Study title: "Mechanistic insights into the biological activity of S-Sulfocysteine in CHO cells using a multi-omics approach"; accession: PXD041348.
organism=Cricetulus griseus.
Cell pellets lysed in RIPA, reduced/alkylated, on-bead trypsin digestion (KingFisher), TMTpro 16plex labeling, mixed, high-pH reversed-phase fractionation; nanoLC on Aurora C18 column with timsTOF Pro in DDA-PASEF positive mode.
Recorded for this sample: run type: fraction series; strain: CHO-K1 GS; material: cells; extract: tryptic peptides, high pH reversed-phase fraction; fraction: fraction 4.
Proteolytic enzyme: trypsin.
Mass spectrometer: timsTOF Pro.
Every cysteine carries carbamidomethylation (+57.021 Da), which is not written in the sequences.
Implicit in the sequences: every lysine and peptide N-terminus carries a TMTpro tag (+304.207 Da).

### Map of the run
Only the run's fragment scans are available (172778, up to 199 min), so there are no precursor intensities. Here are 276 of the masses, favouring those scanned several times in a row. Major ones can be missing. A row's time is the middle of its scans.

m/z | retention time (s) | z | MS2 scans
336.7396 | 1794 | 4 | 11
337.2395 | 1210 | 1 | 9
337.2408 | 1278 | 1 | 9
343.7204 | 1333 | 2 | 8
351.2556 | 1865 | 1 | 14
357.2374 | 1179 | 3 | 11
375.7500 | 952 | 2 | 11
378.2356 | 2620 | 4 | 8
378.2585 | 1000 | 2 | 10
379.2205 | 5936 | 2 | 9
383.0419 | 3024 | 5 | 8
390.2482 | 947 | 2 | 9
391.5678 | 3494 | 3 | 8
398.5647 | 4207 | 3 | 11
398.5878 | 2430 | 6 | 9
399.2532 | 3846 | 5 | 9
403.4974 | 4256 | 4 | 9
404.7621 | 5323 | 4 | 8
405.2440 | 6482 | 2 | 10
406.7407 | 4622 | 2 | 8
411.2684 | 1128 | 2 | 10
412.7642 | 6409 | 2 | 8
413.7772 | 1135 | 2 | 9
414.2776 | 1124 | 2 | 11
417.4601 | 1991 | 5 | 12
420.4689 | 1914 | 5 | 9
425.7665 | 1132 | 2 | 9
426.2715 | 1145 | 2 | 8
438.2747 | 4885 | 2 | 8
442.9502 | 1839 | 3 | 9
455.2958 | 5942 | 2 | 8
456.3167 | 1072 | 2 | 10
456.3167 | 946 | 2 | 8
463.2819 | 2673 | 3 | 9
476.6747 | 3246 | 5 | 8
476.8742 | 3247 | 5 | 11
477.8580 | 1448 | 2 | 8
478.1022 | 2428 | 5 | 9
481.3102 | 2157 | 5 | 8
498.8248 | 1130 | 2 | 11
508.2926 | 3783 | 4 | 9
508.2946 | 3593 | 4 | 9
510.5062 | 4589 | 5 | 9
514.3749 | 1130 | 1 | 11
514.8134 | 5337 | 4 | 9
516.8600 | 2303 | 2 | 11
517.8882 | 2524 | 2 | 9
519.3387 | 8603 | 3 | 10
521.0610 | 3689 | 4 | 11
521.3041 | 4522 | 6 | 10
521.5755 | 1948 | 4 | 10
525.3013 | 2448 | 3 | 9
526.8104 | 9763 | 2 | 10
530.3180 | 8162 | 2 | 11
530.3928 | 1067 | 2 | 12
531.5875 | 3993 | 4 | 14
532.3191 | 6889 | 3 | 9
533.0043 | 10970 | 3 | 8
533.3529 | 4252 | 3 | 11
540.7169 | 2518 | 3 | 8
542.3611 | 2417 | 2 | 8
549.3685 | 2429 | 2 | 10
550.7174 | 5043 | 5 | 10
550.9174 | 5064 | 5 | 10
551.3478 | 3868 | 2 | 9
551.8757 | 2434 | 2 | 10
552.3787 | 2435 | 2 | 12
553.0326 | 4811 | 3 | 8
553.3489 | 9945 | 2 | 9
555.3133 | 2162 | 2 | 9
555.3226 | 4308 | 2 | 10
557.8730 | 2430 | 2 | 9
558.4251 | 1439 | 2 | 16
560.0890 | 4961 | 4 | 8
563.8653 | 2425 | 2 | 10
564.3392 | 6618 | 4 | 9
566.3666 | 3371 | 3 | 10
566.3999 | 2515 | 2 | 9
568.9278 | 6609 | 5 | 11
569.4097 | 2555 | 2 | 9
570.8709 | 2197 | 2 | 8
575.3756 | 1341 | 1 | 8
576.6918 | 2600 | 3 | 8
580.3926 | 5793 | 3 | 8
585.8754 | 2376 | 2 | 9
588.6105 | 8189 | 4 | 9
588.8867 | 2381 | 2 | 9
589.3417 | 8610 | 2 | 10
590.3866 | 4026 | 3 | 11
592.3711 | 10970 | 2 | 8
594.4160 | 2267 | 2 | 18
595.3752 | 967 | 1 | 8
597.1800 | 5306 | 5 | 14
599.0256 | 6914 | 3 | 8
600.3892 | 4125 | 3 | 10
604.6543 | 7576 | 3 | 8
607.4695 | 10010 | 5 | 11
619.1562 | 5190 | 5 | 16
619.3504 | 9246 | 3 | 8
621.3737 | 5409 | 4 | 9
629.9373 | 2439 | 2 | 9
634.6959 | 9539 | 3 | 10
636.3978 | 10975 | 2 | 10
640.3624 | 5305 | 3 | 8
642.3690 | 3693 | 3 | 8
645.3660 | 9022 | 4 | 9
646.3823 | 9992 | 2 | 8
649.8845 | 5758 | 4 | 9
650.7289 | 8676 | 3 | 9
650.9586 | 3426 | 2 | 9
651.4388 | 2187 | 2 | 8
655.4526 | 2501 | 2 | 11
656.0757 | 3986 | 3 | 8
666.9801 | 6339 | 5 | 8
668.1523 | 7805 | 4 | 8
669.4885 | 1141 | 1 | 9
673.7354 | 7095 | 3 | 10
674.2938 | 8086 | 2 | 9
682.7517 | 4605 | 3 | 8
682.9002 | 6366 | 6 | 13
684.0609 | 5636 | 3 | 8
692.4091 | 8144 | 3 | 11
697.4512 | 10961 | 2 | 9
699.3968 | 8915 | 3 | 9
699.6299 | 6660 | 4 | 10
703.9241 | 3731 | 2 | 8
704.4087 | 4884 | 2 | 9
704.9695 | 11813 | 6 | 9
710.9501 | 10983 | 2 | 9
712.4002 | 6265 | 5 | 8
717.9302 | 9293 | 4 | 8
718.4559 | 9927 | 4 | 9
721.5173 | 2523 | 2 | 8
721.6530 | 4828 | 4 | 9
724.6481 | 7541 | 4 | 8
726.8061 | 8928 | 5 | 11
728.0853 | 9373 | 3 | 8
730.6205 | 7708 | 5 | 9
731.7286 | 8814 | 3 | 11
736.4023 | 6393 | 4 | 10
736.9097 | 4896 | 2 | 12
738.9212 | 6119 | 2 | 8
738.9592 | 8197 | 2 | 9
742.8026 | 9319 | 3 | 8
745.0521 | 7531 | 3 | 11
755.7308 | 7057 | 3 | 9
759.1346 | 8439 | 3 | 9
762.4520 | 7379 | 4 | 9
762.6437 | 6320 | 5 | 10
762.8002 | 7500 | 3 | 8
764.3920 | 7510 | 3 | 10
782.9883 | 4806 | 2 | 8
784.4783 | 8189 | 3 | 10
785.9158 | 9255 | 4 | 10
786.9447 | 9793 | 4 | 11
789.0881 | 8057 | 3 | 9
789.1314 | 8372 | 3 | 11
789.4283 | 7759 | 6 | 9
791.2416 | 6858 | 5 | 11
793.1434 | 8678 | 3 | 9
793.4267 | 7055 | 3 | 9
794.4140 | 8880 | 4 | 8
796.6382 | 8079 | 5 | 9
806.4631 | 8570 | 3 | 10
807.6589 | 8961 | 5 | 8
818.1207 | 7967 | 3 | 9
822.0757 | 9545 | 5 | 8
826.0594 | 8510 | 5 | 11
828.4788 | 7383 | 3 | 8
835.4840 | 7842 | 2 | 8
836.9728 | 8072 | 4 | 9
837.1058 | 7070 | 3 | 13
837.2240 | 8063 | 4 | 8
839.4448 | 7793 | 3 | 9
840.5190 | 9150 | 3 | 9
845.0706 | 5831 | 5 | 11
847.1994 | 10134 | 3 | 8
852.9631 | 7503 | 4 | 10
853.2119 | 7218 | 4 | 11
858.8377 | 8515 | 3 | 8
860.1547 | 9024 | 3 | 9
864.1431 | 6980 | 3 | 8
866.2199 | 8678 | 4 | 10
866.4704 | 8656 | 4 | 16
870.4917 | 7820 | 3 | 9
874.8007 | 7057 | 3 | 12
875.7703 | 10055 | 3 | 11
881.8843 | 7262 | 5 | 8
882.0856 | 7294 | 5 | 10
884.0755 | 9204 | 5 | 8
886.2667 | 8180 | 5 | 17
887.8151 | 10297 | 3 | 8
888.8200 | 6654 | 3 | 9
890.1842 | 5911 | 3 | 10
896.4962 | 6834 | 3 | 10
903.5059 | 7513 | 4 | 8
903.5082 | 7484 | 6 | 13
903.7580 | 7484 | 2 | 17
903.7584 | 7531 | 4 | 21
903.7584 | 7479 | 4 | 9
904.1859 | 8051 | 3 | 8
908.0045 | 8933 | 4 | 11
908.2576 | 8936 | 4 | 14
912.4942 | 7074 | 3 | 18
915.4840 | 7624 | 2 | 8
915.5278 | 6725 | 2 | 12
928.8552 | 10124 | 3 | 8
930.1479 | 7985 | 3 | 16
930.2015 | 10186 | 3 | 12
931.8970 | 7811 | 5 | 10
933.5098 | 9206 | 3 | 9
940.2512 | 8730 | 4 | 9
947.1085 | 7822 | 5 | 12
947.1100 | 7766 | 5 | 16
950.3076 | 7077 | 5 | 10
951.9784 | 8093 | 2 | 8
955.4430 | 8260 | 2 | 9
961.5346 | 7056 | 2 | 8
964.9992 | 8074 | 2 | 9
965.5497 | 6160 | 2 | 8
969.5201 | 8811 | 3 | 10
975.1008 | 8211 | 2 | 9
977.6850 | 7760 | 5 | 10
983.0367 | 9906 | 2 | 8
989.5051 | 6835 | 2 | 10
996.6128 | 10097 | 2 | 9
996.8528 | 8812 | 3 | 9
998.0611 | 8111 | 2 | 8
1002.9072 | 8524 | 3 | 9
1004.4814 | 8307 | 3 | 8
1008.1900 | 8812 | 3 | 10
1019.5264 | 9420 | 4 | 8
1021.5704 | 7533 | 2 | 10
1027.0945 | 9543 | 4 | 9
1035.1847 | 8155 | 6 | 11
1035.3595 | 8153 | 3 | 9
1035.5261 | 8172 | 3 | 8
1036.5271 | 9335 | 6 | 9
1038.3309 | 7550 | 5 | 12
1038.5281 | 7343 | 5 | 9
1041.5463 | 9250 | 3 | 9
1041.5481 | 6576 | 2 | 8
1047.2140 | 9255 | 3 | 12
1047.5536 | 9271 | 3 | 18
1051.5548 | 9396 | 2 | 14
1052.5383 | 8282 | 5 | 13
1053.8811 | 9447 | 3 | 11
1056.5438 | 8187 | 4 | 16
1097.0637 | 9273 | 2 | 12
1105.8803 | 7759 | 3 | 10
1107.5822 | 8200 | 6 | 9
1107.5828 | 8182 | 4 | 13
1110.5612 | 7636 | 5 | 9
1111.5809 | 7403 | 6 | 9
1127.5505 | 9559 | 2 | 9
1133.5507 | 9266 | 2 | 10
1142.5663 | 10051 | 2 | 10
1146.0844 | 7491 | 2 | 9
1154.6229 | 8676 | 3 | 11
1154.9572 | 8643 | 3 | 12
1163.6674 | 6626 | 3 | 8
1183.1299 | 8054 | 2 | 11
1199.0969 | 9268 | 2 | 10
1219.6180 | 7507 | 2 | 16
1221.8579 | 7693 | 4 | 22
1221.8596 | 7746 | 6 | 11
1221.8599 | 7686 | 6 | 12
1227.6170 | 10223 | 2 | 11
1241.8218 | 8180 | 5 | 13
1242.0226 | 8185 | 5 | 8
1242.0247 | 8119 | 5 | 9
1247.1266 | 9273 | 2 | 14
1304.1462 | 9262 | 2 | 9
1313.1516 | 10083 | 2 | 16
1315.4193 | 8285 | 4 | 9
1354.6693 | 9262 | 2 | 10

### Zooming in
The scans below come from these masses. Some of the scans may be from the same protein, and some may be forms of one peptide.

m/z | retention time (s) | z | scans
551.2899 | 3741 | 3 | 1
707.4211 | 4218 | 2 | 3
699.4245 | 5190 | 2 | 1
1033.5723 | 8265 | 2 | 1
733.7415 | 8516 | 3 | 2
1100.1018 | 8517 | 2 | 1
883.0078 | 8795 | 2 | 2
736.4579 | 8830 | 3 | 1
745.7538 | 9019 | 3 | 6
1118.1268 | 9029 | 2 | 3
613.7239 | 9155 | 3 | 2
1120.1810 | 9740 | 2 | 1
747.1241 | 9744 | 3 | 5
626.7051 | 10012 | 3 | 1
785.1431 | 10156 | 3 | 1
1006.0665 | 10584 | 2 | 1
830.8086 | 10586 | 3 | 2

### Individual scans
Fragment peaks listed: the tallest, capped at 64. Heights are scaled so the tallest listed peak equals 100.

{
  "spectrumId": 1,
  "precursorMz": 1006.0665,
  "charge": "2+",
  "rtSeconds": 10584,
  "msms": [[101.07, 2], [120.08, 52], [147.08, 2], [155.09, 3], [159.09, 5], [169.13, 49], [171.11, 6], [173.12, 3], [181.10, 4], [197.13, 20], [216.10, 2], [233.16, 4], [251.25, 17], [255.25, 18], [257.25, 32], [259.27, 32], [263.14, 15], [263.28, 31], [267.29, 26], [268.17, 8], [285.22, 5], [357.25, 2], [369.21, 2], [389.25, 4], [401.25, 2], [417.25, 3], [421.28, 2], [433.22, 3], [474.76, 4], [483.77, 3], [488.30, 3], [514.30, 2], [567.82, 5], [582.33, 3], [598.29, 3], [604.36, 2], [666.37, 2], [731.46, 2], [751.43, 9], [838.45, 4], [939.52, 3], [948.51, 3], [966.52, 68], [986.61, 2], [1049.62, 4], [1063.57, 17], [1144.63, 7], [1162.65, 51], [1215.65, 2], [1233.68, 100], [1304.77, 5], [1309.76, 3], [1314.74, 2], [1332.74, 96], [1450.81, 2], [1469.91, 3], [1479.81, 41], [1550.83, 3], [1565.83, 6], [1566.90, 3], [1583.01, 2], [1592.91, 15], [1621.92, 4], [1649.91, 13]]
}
Candidate sequences:
- LEGFSQPVAVFLGVPF (confident)
From: a variant or close relative of Liver carboxylesterase 1-like protein (H671_3g9583, A0A061IFE2)
Ion assignments:
immonium Q 101.07
immonium F 120.08
int. PV-CO 169.13
int. VA 171.11
int. PV 197.13
y2 263.14
int. PVA 268.17
int. VAVF 417.25
int. PVAVF 514.30
b3 604.36
b4 751.43
b5 838.45
b6-H2O 948.51
b6 966.52
b7 1063.57
b8-H2O 1144.63
b8 1162.65
b9-H2O 1215.65
b9 1233.68
b10-H2O 1314.74
b10 1332.74
b11 1479.81
b12 1592.91
a13 1621.92
b13 1649.91

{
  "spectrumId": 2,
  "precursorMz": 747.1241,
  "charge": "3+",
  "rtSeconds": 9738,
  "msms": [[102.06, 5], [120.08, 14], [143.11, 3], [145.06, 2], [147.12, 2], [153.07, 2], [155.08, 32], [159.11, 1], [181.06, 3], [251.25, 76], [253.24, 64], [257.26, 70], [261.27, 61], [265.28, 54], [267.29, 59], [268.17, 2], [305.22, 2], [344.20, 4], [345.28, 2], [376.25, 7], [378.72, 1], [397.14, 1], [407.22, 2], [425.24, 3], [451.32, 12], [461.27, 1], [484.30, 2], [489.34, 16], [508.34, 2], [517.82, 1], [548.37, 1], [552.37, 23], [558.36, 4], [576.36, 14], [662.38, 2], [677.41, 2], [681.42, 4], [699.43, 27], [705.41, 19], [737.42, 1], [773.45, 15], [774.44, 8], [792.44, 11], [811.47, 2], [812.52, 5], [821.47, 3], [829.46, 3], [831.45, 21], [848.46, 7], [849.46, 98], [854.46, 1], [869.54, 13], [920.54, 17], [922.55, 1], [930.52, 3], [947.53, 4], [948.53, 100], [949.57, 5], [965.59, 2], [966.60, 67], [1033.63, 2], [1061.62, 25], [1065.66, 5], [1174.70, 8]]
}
Candidate sequences:
- AISESGVILVPGLFTK (confident)
From: Liver carboxylesterase 1-like protein (H671_3g9583, A0A061IFE2)
Ion assignments:
immonium F 120.08
int. SG 145.06
int. PG 155.08
y2-NH3++ 268.17
whole tag 305.22
b1 376.25
y1 451.32
b2 489.34
a3 548.37
y2 552.37
b3-H2O 558.36
b3 576.36
a4 677.41
y3-H2O 681.42
y3 699.43
b4 705.41
b5-H2O 774.44
b5 792.44
y4 812.52
a6 821.47
b6-H2O 831.45
b6 849.46
y5 869.54
a7 920.54
b7-H2O 930.52
b7 948.53
y6-NH3 949.57
y6 966.60
b8 1061.62
y7 1065.66
b9 1174.70

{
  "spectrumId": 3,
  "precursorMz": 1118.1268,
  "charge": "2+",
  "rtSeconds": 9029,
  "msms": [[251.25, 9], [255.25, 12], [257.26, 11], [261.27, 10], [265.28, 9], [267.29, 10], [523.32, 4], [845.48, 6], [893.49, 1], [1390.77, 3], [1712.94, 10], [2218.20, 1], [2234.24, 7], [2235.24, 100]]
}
Candidate sequences:
- FAPPQPPEPWSFVK (possible)
From: a variant or close relative of Liver carboxylesterase 1-like protein (H671_3g9583, A0A061IFE2), if the peptide is right
Ion assignments:
b2 523.32
b5 845.48
y9 1390.77
y12 1712.94
p 2235.24

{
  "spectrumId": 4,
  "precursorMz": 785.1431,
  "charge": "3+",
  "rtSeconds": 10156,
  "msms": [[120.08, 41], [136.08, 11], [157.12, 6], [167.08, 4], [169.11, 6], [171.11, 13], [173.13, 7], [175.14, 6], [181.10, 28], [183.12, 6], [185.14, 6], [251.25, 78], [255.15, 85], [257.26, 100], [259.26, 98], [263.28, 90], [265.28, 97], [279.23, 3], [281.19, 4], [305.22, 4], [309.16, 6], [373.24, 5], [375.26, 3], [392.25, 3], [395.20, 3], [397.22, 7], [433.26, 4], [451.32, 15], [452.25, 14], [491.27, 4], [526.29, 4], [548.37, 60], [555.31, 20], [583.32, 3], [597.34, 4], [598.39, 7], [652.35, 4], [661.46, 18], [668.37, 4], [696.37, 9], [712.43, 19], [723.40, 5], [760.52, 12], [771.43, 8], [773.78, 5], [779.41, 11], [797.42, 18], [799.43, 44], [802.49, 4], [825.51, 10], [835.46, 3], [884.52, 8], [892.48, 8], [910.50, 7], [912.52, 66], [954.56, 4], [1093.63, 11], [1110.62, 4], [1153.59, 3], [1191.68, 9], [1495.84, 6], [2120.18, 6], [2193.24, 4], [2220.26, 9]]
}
Candidate sequences:
- SYPFLPTVIDGVVLPK (confident)
From: Liver carboxylesterase 1-like protein (H671_3g9583, A0A061IFE2)
Ion assignments:
immonium F 120.08
b1 392.25
y1 451.32
y2 548.37
b2 555.31
b3 652.35
y3 661.46
y4 760.52
a4 771.43
b4 799.43
a5 884.52
b5 912.52
b7 1110.62
b8-H2O 1191.68

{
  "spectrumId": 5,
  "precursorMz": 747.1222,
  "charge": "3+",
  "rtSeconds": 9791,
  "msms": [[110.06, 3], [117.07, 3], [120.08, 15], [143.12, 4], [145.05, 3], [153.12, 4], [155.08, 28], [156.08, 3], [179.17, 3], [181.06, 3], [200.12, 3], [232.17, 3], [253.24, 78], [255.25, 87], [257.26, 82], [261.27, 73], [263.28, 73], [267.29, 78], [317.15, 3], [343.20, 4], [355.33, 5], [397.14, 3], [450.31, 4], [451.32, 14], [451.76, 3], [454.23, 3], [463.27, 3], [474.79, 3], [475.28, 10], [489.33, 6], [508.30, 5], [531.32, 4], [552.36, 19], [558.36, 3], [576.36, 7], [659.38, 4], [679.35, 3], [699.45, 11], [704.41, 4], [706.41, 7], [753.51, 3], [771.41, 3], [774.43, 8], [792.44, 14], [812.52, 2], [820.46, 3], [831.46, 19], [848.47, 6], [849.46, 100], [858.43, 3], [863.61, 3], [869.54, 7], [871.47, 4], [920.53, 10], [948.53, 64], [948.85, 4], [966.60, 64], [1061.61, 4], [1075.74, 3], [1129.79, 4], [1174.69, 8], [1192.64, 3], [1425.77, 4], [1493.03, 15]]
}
Same precursor as scan 2. The peaks in common include that scan's b8, b9, y1, y2, y3, y4, y5 and y6.
Candidate sequences:
- AISESGVILVPGLFTK (confident)
From: Liver carboxylesterase 1-like protein (H671_3g9583, A0A061IFE2)
Ion assignments:
immonium F 120.08
y1 451.32
y6-H2O++ 474.79
b2 489.33
y2 552.36
b3-H2O 558.36
b3 576.36
y3 699.45
b5-H2O 774.43
b5 792.44
y4 812.52
b6-H2O 831.46
b6 849.46
y5 869.54
a7 920.53
b7 948.53
y6 966.60
b8 1061.61
b9 1174.69

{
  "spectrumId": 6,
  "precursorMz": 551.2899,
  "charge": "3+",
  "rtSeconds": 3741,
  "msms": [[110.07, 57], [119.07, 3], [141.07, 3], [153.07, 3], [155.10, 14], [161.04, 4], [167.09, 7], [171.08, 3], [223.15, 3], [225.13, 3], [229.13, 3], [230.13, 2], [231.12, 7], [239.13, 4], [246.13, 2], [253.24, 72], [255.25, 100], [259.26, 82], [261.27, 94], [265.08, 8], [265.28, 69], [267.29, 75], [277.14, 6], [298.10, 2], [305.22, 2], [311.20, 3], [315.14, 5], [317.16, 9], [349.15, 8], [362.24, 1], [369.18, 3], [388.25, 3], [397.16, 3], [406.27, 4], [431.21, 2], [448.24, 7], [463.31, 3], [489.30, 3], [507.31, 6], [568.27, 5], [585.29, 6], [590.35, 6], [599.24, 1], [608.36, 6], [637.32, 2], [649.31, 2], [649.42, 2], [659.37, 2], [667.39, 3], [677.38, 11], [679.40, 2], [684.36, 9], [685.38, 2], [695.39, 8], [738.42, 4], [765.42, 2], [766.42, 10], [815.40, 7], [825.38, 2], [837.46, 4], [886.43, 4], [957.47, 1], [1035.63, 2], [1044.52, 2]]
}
Candidate sequences:
- TTTSAAMVHCLR (confident)
From: Liver carboxylesterase 1-like protein (H671_3g9583, A0A061IFE2)
Ion assignments:
immonium H 110.07
b1 406.27
y3-NH3 431.21
y3 448.24
b2-H2O 489.30
b2 507.31
y4-NH3 568.27
y4 585.29
b3-H2O 590.35
b3 608.36
a4 667.39
b4-H2O 677.38
y5 684.36
b4 695.39
b5 766.42
y6 815.40
b6 837.46
y7 886.43
y8 957.47
y9 1044.52

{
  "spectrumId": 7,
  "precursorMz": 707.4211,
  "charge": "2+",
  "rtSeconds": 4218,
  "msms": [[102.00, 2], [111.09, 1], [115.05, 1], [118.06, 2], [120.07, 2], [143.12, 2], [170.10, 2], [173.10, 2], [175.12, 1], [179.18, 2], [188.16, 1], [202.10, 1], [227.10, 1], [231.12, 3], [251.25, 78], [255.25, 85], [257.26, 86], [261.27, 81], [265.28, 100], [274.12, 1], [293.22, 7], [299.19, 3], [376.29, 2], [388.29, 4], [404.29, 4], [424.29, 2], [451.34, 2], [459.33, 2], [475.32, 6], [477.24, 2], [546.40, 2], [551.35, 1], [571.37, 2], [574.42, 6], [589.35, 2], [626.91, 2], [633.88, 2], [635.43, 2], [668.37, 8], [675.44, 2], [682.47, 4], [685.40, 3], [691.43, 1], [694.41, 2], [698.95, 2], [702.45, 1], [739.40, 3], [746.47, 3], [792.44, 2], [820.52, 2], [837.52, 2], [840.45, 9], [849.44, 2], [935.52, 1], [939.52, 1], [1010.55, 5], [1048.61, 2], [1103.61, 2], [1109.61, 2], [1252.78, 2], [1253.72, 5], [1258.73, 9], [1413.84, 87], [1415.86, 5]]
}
Candidate sequences:
- VAVTAGCK (probable)
From: Liver carboxylesterase 1-like protein (H671_3g9583, A0A061IFE2)
Ion assignments:
a1 376.29
b1 404.29
b2 475.32
a3 546.40
y3 668.37
b4 675.44
y4 739.40
b5 746.47
y5 840.45
y6 939.52
y7 1010.55
p 1413.84

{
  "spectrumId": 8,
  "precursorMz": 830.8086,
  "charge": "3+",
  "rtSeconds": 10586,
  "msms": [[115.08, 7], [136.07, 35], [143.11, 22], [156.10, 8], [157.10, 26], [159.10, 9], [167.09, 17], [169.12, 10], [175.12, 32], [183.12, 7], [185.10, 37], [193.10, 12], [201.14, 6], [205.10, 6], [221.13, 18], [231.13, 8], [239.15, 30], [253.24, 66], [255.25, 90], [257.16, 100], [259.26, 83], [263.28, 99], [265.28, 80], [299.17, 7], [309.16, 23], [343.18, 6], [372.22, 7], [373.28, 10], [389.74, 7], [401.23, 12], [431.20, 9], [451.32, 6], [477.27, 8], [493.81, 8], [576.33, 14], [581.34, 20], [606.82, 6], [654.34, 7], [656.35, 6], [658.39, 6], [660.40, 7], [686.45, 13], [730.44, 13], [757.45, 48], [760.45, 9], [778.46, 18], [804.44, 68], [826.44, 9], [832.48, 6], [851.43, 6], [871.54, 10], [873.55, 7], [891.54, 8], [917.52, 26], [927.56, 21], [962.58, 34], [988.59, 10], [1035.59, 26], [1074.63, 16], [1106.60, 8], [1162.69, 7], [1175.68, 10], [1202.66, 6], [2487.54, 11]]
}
Candidate sequences:
- DGVLDILGDLTFGIPSVIVSR (confident)
From: a variant or close relative of Liver carboxylesterase 1-like protein (H671_3g9583, A0A061IFE2)
Ion assignments:
y1 175.12
b2 477.27
b3 576.33
y6 660.40
y7 757.45
y15-H2O++ 778.46
b5 804.44
b6 917.52
y9 927.56
y10 1074.63
y11 1175.68
b9 1202.66

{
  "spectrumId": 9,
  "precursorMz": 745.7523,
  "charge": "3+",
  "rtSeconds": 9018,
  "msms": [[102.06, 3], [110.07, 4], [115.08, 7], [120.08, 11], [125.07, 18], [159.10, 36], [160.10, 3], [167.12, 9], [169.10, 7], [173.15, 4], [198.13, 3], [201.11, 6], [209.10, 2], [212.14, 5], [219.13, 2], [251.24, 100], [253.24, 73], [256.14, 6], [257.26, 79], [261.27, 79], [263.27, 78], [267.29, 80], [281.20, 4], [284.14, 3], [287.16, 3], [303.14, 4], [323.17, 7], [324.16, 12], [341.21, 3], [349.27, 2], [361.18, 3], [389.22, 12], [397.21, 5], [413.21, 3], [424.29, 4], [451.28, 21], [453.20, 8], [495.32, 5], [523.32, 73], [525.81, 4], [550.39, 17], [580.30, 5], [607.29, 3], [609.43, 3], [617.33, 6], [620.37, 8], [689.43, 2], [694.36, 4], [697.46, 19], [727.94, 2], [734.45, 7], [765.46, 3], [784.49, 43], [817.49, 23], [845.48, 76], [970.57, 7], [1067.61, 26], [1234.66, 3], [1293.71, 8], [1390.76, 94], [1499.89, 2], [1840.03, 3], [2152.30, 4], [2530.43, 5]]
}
Candidate sequences:
- FAPPQPPEPWSFVK (confident)
From: a variant or close relative of Liver carboxylesterase 1-like protein (H671_3g9583, A0A061IFE2)
Ion assignments:
immonium F 120.08
int. PPQ 323.17
a1 424.29
a2 495.32
b2 523.32
y2 550.39
int. PPEPW 607.29
b3 620.37
y3 697.46
y4 784.49
a5 817.49
b5 845.48
y5 970.57
y6 1067.61
y8 1293.71
y9 1390.76

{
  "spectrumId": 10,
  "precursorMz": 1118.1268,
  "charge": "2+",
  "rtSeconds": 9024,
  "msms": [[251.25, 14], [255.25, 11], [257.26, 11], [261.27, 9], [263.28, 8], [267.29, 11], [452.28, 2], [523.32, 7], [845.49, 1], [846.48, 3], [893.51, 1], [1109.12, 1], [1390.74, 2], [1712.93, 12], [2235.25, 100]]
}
Candidate sequences:
- FAPPQPPEPWSFVK (possible)
From: a variant or close relative of Liver carboxylesterase 1-like protein (H671_3g9583, A0A061IFE2), if the peptide is right
Ion assignments:
b1 452.28
b2 523.32
p-H2O++ 1109.12
y12 1712.93
p 2235.25

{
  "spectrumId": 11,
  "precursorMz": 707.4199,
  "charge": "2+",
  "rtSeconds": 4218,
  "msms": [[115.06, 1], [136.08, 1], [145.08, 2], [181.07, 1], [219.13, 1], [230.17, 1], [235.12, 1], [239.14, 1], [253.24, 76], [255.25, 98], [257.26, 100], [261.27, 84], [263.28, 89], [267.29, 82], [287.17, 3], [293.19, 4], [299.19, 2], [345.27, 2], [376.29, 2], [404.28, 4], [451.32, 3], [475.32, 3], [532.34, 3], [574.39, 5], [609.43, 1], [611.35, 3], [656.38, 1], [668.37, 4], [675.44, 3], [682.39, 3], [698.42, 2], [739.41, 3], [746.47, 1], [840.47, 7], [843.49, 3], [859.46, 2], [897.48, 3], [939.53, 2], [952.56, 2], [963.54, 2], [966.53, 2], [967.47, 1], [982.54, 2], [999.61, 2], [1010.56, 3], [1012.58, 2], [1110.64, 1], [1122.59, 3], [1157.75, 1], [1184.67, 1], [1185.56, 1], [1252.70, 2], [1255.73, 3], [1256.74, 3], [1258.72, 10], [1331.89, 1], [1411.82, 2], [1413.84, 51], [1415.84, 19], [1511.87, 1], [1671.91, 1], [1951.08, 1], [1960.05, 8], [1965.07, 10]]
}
Same precursor as scan 7 and at about the same time. Recurring here: scan 7's b2, b4, b5, y3, y4, y5, y6 and y7.
Candidate sequences:
- VAVTAGCK (probable)
From: Liver carboxylesterase 1-like protein (H671_3g9583, A0A061IFE2)
Ion assignments:
a1 376.29
b1 404.28
y1 451.32
b2 475.32
b3 574.39
y2 611.35
y3 668.37
b4 675.44
p-H2O++ 698.42
y4 739.41
b5 746.47
y5 840.47
y6 939.53
b7 963.54
y7 1010.56
p 1413.84

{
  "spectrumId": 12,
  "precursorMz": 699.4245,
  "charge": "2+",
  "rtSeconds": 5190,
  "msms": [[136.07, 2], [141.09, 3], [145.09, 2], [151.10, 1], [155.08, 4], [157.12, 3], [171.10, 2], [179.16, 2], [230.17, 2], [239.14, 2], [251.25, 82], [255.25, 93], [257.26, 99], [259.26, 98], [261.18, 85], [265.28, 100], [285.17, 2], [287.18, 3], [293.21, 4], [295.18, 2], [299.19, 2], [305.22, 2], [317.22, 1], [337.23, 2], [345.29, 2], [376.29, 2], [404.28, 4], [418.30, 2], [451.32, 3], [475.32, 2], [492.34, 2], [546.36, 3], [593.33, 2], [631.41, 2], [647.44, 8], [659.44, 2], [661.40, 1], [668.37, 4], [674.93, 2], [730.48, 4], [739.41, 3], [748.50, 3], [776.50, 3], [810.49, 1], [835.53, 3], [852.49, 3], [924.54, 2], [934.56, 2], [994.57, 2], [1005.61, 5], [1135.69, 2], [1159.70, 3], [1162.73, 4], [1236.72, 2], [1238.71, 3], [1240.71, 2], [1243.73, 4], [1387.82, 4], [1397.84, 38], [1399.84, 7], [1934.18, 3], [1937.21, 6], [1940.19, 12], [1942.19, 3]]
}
Candidate sequences:
- VAALAGCK (probable)
From: Liver carboxylesterase 1-like protein (H671_3g9583, A0A061IFE2)
Ion assignments:
whole tag 305.22
b1 404.28
y1 451.32
b2 475.32
b3 546.36
b4 659.44
y3 668.37
b5 730.48
y4 739.41
y5 852.49
y7 994.57
p 1397.84

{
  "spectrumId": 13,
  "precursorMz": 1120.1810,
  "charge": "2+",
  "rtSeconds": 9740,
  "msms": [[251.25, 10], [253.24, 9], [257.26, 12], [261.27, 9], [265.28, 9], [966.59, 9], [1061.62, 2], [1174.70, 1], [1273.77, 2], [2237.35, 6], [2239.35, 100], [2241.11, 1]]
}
The same neutral mass as scan 5, at another charge. Recurring here: that scan's b8, b9 and y6.
Candidate sequences:
- AISESGVILVPGLFTK (possible)
From: Liver carboxylesterase 1-like protein (H671_3g9583, A0A061IFE2), if the peptide is right
Ion assignments:
y6 966.59
b8 1061.62
b9 1174.70
b10 1273.77
p 2239.35

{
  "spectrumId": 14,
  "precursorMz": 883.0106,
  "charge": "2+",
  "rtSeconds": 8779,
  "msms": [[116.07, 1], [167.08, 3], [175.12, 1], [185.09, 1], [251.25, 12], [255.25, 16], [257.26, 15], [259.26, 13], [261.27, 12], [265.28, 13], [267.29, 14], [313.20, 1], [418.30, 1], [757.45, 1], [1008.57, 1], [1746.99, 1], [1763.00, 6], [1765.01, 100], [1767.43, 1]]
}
Candidate sequences:
- GDLTFGIPSVIVSR (possible)
From: a variant or close relative of Liver carboxylesterase 1-like protein (H671_3g9583, A0A061IFE2), if the peptide is right
Ion assignments:
y1 175.12
y7 757.45
b7 1008.57
p 1765.01

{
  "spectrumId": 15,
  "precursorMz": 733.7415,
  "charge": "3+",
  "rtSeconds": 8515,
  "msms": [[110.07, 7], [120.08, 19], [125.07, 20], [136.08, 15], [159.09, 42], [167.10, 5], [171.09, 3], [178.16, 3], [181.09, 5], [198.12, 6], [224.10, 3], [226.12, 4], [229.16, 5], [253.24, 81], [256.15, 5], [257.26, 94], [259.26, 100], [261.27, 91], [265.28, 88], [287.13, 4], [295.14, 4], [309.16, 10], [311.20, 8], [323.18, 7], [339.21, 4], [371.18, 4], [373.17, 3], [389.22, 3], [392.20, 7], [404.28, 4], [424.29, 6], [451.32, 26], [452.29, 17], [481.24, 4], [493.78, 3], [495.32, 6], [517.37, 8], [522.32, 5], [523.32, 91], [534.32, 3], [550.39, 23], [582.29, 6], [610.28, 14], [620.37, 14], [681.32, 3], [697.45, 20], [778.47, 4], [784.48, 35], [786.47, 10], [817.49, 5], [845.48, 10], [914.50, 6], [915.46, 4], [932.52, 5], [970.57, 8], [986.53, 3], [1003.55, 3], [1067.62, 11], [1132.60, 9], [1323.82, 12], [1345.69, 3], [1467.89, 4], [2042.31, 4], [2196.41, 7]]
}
Candidate sequences:
- FAPPQSAEPWSFVK (confident)
From: Liver carboxylesterase 1-like protein (H671_3g9583, A0A061IFE2)
Ion assignments:
immonium F 120.08
immonium W 159.09
int. QSA 287.13
a1 424.29
y1 451.32
b1 452.29
int. PPQSA 481.24
a2 495.32
b2 523.32
y6++ 534.32
y2 550.39
int. PPQSAE 610.28
b3 620.37
y3 697.45
y4 784.48
a5 817.49
b5 845.48
b6-H2O 914.50
b6 932.52
y5 970.57
b7-NH3 986.53
b7 1003.55
y6 1067.62
b8 1132.60

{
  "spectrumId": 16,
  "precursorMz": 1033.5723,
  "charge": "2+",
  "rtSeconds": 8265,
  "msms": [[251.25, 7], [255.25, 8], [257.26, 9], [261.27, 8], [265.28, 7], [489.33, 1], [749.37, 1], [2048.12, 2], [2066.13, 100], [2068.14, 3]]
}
Candidate sequences:
- AISQSSVILNPCLFGR (possible)
From: Liver carboxylesterase 1-like protein (H671_3g9583, A0A061IFE2), if the peptide is right
Ion assignments:
b2 489.33
y6 749.37
p 2066.13

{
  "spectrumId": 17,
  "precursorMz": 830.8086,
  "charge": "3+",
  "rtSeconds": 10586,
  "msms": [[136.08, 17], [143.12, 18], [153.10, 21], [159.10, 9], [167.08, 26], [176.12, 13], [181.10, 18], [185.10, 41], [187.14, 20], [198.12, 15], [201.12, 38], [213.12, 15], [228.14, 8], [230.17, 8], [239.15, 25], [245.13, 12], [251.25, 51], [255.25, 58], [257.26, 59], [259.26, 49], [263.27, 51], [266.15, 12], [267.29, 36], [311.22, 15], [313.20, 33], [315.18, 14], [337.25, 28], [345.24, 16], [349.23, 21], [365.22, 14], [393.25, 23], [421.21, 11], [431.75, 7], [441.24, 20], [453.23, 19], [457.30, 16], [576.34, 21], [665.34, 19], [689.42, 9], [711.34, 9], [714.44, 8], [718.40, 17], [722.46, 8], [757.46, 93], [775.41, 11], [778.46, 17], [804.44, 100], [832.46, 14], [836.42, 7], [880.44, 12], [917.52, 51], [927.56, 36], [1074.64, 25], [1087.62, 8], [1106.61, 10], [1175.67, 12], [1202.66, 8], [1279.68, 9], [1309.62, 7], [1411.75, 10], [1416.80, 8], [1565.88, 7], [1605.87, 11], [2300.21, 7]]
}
Same precursor as scan 8 and at about the same time. The peaks in common include scan 8's b3, b5, b6, b9, y7, y9, y10 and y11.
Candidate sequences:
- DGVLDILGDLTFGIPSVIVSR (confident)
From: a variant or close relative of Liver carboxylesterase 1-like protein (H671_3g9583, A0A061IFE2)
Ion assignments:
y2-NH3 245.13
b3 576.34
b4 689.42
y7 757.46
y15-H2O++ 778.46
b5 804.44
b6 917.52
y9 927.56
y10 1074.64
b8 1087.62
y11 1175.67
b9 1202.66
b11 1416.80

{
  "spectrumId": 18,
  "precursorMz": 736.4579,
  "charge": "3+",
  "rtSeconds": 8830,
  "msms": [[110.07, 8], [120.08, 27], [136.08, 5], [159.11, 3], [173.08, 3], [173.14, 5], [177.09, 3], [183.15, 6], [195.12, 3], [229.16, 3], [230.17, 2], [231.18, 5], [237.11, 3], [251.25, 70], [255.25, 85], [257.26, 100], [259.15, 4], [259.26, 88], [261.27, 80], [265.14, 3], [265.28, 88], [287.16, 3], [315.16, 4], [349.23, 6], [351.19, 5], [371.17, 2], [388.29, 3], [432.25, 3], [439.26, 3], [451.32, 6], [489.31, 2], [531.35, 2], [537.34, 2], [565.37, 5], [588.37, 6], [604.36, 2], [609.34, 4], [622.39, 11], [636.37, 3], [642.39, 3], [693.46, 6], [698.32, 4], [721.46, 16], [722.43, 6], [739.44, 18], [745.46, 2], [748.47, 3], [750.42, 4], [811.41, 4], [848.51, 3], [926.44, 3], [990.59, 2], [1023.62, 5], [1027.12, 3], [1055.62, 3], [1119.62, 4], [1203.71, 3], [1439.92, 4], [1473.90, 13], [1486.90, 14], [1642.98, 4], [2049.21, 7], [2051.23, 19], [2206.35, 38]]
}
Candidate sequences:
- FLGVPFAKPPLGSLR (likely)
From: Liver carboxylesterase 1-like protein (H671_3g9583, A0A061IFE2), if the peptide is right
Ion assignments:
immonium F 120.08
y4 432.25
b2 565.37
b3 622.39
y6 642.39
a4 693.46
b4 721.46
y7 739.44
y11 1486.90
y13 1642.98

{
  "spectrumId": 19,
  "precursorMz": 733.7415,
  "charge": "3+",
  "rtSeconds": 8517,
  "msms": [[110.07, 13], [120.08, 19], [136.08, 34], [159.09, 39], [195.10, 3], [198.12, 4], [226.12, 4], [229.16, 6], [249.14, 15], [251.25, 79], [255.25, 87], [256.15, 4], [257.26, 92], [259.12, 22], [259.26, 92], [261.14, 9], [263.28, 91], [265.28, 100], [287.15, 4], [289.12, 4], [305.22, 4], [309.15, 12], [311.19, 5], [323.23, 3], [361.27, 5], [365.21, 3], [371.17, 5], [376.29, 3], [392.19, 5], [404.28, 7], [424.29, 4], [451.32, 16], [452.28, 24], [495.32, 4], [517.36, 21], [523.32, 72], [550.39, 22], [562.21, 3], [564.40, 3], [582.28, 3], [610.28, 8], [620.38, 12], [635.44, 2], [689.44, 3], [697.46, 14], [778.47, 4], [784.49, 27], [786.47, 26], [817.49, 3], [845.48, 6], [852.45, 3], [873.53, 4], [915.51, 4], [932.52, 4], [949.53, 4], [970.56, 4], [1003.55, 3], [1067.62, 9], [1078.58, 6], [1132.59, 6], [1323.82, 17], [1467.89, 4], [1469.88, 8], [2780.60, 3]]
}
Same precursor as scan 15 and at about the same time. Recurring here: that scan's b7, b8, y1, y2, y3, y4, y5 and y6.
Candidate sequences:
- FAPPQSAEPWSFVK (confident)
From: Liver carboxylesterase 1-like protein (H671_3g9583, A0A061IFE2)
Ion assignments:
immonium F 120.08
immonium W 159.09
whole tag 305.22
int. PWS 371.17
a1 424.29
y1 451.32
b1 452.28
a2 495.32
b2 523.32
y2 550.39
int. PPQSAE 610.28
b3 620.38
y3 697.46
y4 784.49
a5 817.49
b5 845.48
b6-NH3 915.51
b6 932.52
y5 970.56
b7 1003.55
y6 1067.62
b8 1132.59

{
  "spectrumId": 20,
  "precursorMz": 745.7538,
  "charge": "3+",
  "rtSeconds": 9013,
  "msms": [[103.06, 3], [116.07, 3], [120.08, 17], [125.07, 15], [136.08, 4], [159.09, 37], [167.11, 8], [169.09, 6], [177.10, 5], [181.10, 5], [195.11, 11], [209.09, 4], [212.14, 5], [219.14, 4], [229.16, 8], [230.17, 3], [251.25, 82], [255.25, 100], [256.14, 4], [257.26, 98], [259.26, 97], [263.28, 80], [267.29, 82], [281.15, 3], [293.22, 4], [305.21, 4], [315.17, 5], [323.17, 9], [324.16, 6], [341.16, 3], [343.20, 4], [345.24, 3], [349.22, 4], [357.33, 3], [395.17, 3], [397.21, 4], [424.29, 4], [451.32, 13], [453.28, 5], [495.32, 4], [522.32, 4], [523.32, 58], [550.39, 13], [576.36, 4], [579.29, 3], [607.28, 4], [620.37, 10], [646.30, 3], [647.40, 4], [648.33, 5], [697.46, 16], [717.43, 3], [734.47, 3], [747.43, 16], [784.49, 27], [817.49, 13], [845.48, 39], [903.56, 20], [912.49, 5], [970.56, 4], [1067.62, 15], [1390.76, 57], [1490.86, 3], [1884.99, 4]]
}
The same precursor as scan 9 and at about the same time. Shared peaks include scan 9's b3, b5, y2, y3, y4, y5, y6 and y9.
Candidate sequences:
- FAPPQPPEPWSFVK (confident)
From: a variant or close relative of Liver carboxylesterase 1-like protein (H671_3g9583, A0A061IFE2)
Ion assignments:
immonium F 120.08
immonium W 159.09
int. PPE 324.16
a1 424.29
y1 451.32
a2 495.32
b2 523.32
y2 550.39
int. PPEPW 607.28
b3 620.37
y3 697.46
b4 717.43
y4 784.49
a5 817.49
b5 845.48
y5 970.56
y6 1067.62
y9 1390.76

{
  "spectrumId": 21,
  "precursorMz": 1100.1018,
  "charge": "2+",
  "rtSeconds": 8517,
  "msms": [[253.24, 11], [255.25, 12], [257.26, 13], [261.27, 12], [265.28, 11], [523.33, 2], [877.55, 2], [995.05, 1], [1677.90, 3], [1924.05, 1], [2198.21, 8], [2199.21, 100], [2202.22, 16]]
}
Candidate sequences:
- FAPPQSAEPWSFVK (possible)
From: Liver carboxylesterase 1-like protein (H671_3g9583, A0A061IFE2), if the peptide is right
Ion assignments:
b2 523.33
p 2199.21

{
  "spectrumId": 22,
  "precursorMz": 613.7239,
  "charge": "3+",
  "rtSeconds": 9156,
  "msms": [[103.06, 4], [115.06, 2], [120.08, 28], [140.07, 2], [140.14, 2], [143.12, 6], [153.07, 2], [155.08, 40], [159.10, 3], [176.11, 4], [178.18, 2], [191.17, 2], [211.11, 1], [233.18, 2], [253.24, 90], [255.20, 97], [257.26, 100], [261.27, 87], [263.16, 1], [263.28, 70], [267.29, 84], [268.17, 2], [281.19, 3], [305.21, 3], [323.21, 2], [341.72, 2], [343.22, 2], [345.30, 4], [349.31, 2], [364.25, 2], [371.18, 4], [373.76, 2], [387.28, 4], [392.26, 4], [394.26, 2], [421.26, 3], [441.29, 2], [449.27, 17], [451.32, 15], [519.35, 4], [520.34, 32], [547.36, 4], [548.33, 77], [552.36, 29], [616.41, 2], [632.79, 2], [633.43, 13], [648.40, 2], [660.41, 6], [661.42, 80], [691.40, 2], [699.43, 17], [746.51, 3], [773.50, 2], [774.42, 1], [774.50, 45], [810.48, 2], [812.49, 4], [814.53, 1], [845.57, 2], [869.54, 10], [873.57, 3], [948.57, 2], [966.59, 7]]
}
Relative to scan 5, this peptide measures about 400.19 Da lighter. Recurring here: that scan's y1, y2, y3, y5 and y6. Shifted by that mass: that scan's b7 to 548.33 (b3 here), b8 to 661.42 (b4 here), b9 to 774.50 (b5 here).
Candidate sequences:
- SGVILVPGLFTK (confident)
From: Liver carboxylesterase 1-like protein (H671_3g9583, A0A061IFE2)
Ion assignments:
immonium F 120.08
int. PGL 268.17
whole tag 305.21
a1 364.25
y1 451.32
a3 520.34
b3 548.33
y2 552.36
a4 633.43
b4 661.42
y3 699.43
a5 746.51
b5 774.50
a6 845.57
y5 869.54
b6 873.57
y6-H2O 948.57
y6 966.59

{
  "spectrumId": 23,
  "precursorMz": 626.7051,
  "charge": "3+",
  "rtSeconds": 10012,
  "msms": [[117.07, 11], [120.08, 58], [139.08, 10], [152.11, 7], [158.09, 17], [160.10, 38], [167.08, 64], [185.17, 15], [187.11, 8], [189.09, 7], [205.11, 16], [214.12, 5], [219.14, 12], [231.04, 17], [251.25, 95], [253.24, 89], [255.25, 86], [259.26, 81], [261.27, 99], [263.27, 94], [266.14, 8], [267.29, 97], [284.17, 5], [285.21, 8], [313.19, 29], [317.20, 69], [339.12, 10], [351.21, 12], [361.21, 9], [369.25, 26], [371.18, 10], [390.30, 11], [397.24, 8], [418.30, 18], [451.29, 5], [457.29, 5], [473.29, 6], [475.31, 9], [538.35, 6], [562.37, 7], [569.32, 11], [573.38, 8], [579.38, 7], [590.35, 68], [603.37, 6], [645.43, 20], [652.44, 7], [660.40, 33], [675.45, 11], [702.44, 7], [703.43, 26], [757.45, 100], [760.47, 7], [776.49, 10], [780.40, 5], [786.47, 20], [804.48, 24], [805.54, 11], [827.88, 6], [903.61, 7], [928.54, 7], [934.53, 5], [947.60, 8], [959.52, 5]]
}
Compared with scan 8, the neutral mass is about 612.31 Da lighter. Recurring here: scan 8's y6 and y7. Moved by the same mass: that scan's b9 to 590.35 (b3 here).
Candidate sequences:
- LGDLTFGIPSVIVSR (confident)
From: a variant or close relative of Liver carboxylesterase 1-like protein (H671_3g9583, A0A061IFE2)
Ion assignments:
immonium F 120.08
y1-NH3 158.09
y3 361.21
a1 390.30
int. IPSV 397.24
b1 418.30
b2 475.31
y5 573.38
b3 590.35
y6 660.40
b4 703.43
y7 757.45
a5 776.49
b5-H2O 786.47
b5 804.48

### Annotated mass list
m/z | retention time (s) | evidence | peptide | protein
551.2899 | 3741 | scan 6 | TTTSAAMVHCLR | Liver carboxylesterase 1-like protein (A0A061IFE2)
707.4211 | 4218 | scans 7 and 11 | VAVTAGCK | Liver carboxylesterase 1-like protein (A0A061IFE2)
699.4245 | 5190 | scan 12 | VAALAGCK | Liver carboxylesterase 1-like protein (A0A061IFE2)
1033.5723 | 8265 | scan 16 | AISQSSVILNPCLFGR (uncertain) | Liver carboxylesterase 1-like protein (A0A061IFE2), if the peptide is right
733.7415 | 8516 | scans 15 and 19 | FAPPQSAEPWSFVK | Liver carboxylesterase 1-like protein (A0A061IFE2)
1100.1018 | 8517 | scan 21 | FAPPQSAEPWSFVK (uncertain) | Liver carboxylesterase 1-like protein (A0A061IFE2), if the peptide is right
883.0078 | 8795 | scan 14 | GDLTFGIPSVIVSR (uncertain) | a variant or close relative of Liver carboxylesterase 1-like protein (A0A061IFE2), if the peptide is right
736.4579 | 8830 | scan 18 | FLGVPFAKPPLGSLR (uncertain) | Liver carboxylesterase 1-like protein (A0A061IFE2), if the peptide is right
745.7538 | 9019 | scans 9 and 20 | FAPPQPPEPWSFVK | a variant or close relative of Liver carboxylesterase 1-like protein (A0A061IFE2)
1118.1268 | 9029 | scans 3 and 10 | FAPPQPPEPWSFVK (uncertain) | a variant or close relative of Liver carboxylesterase 1-like protein (A0A061IFE2), if the peptide is right
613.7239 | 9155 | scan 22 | SGVILVPGLFTK | Liver carboxylesterase 1-like protein (A0A061IFE2)
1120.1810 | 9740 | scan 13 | AISESGVILVPGLFTK (uncertain) | Liver carboxylesterase 1-like protein (A0A061IFE2), if the peptide is right
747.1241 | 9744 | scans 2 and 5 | AISESGVILVPGLFTK | Liver carboxylesterase 1-like protein (A0A061IFE2)
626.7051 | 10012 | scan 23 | LGDLTFGIPSVIVSR | a variant or close relative of Liver carboxylesterase 1-like protein (A0A061IFE2)
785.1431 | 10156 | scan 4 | SYPFLPTVIDGVVLPK | Liver carboxylesterase 1-like protein (A0A061IFE2)
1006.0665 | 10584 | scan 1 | LEGFSQPVAVFLGVPF | a variant or close relative of Liver carboxylesterase 1-like protein (A0A061IFE2)
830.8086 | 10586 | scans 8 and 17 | DGVLDILGDLTFGIPSVIVSR | a variant or close relative of Liver carboxylesterase 1-like protein (A0A061IFE2)

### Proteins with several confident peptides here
- Scans 1, 2, 4, 5, 6, 7, 8, 9, 11, 12, 15, 17, 19, 20, 22 and 23: 11 peptides of Liver carboxylesterase 1-like protein (H671_3g9583, A0A061IFE2) or of its close relatives. Scans 3, 10, 13, 14, 16, 18 and 21 may belong here too.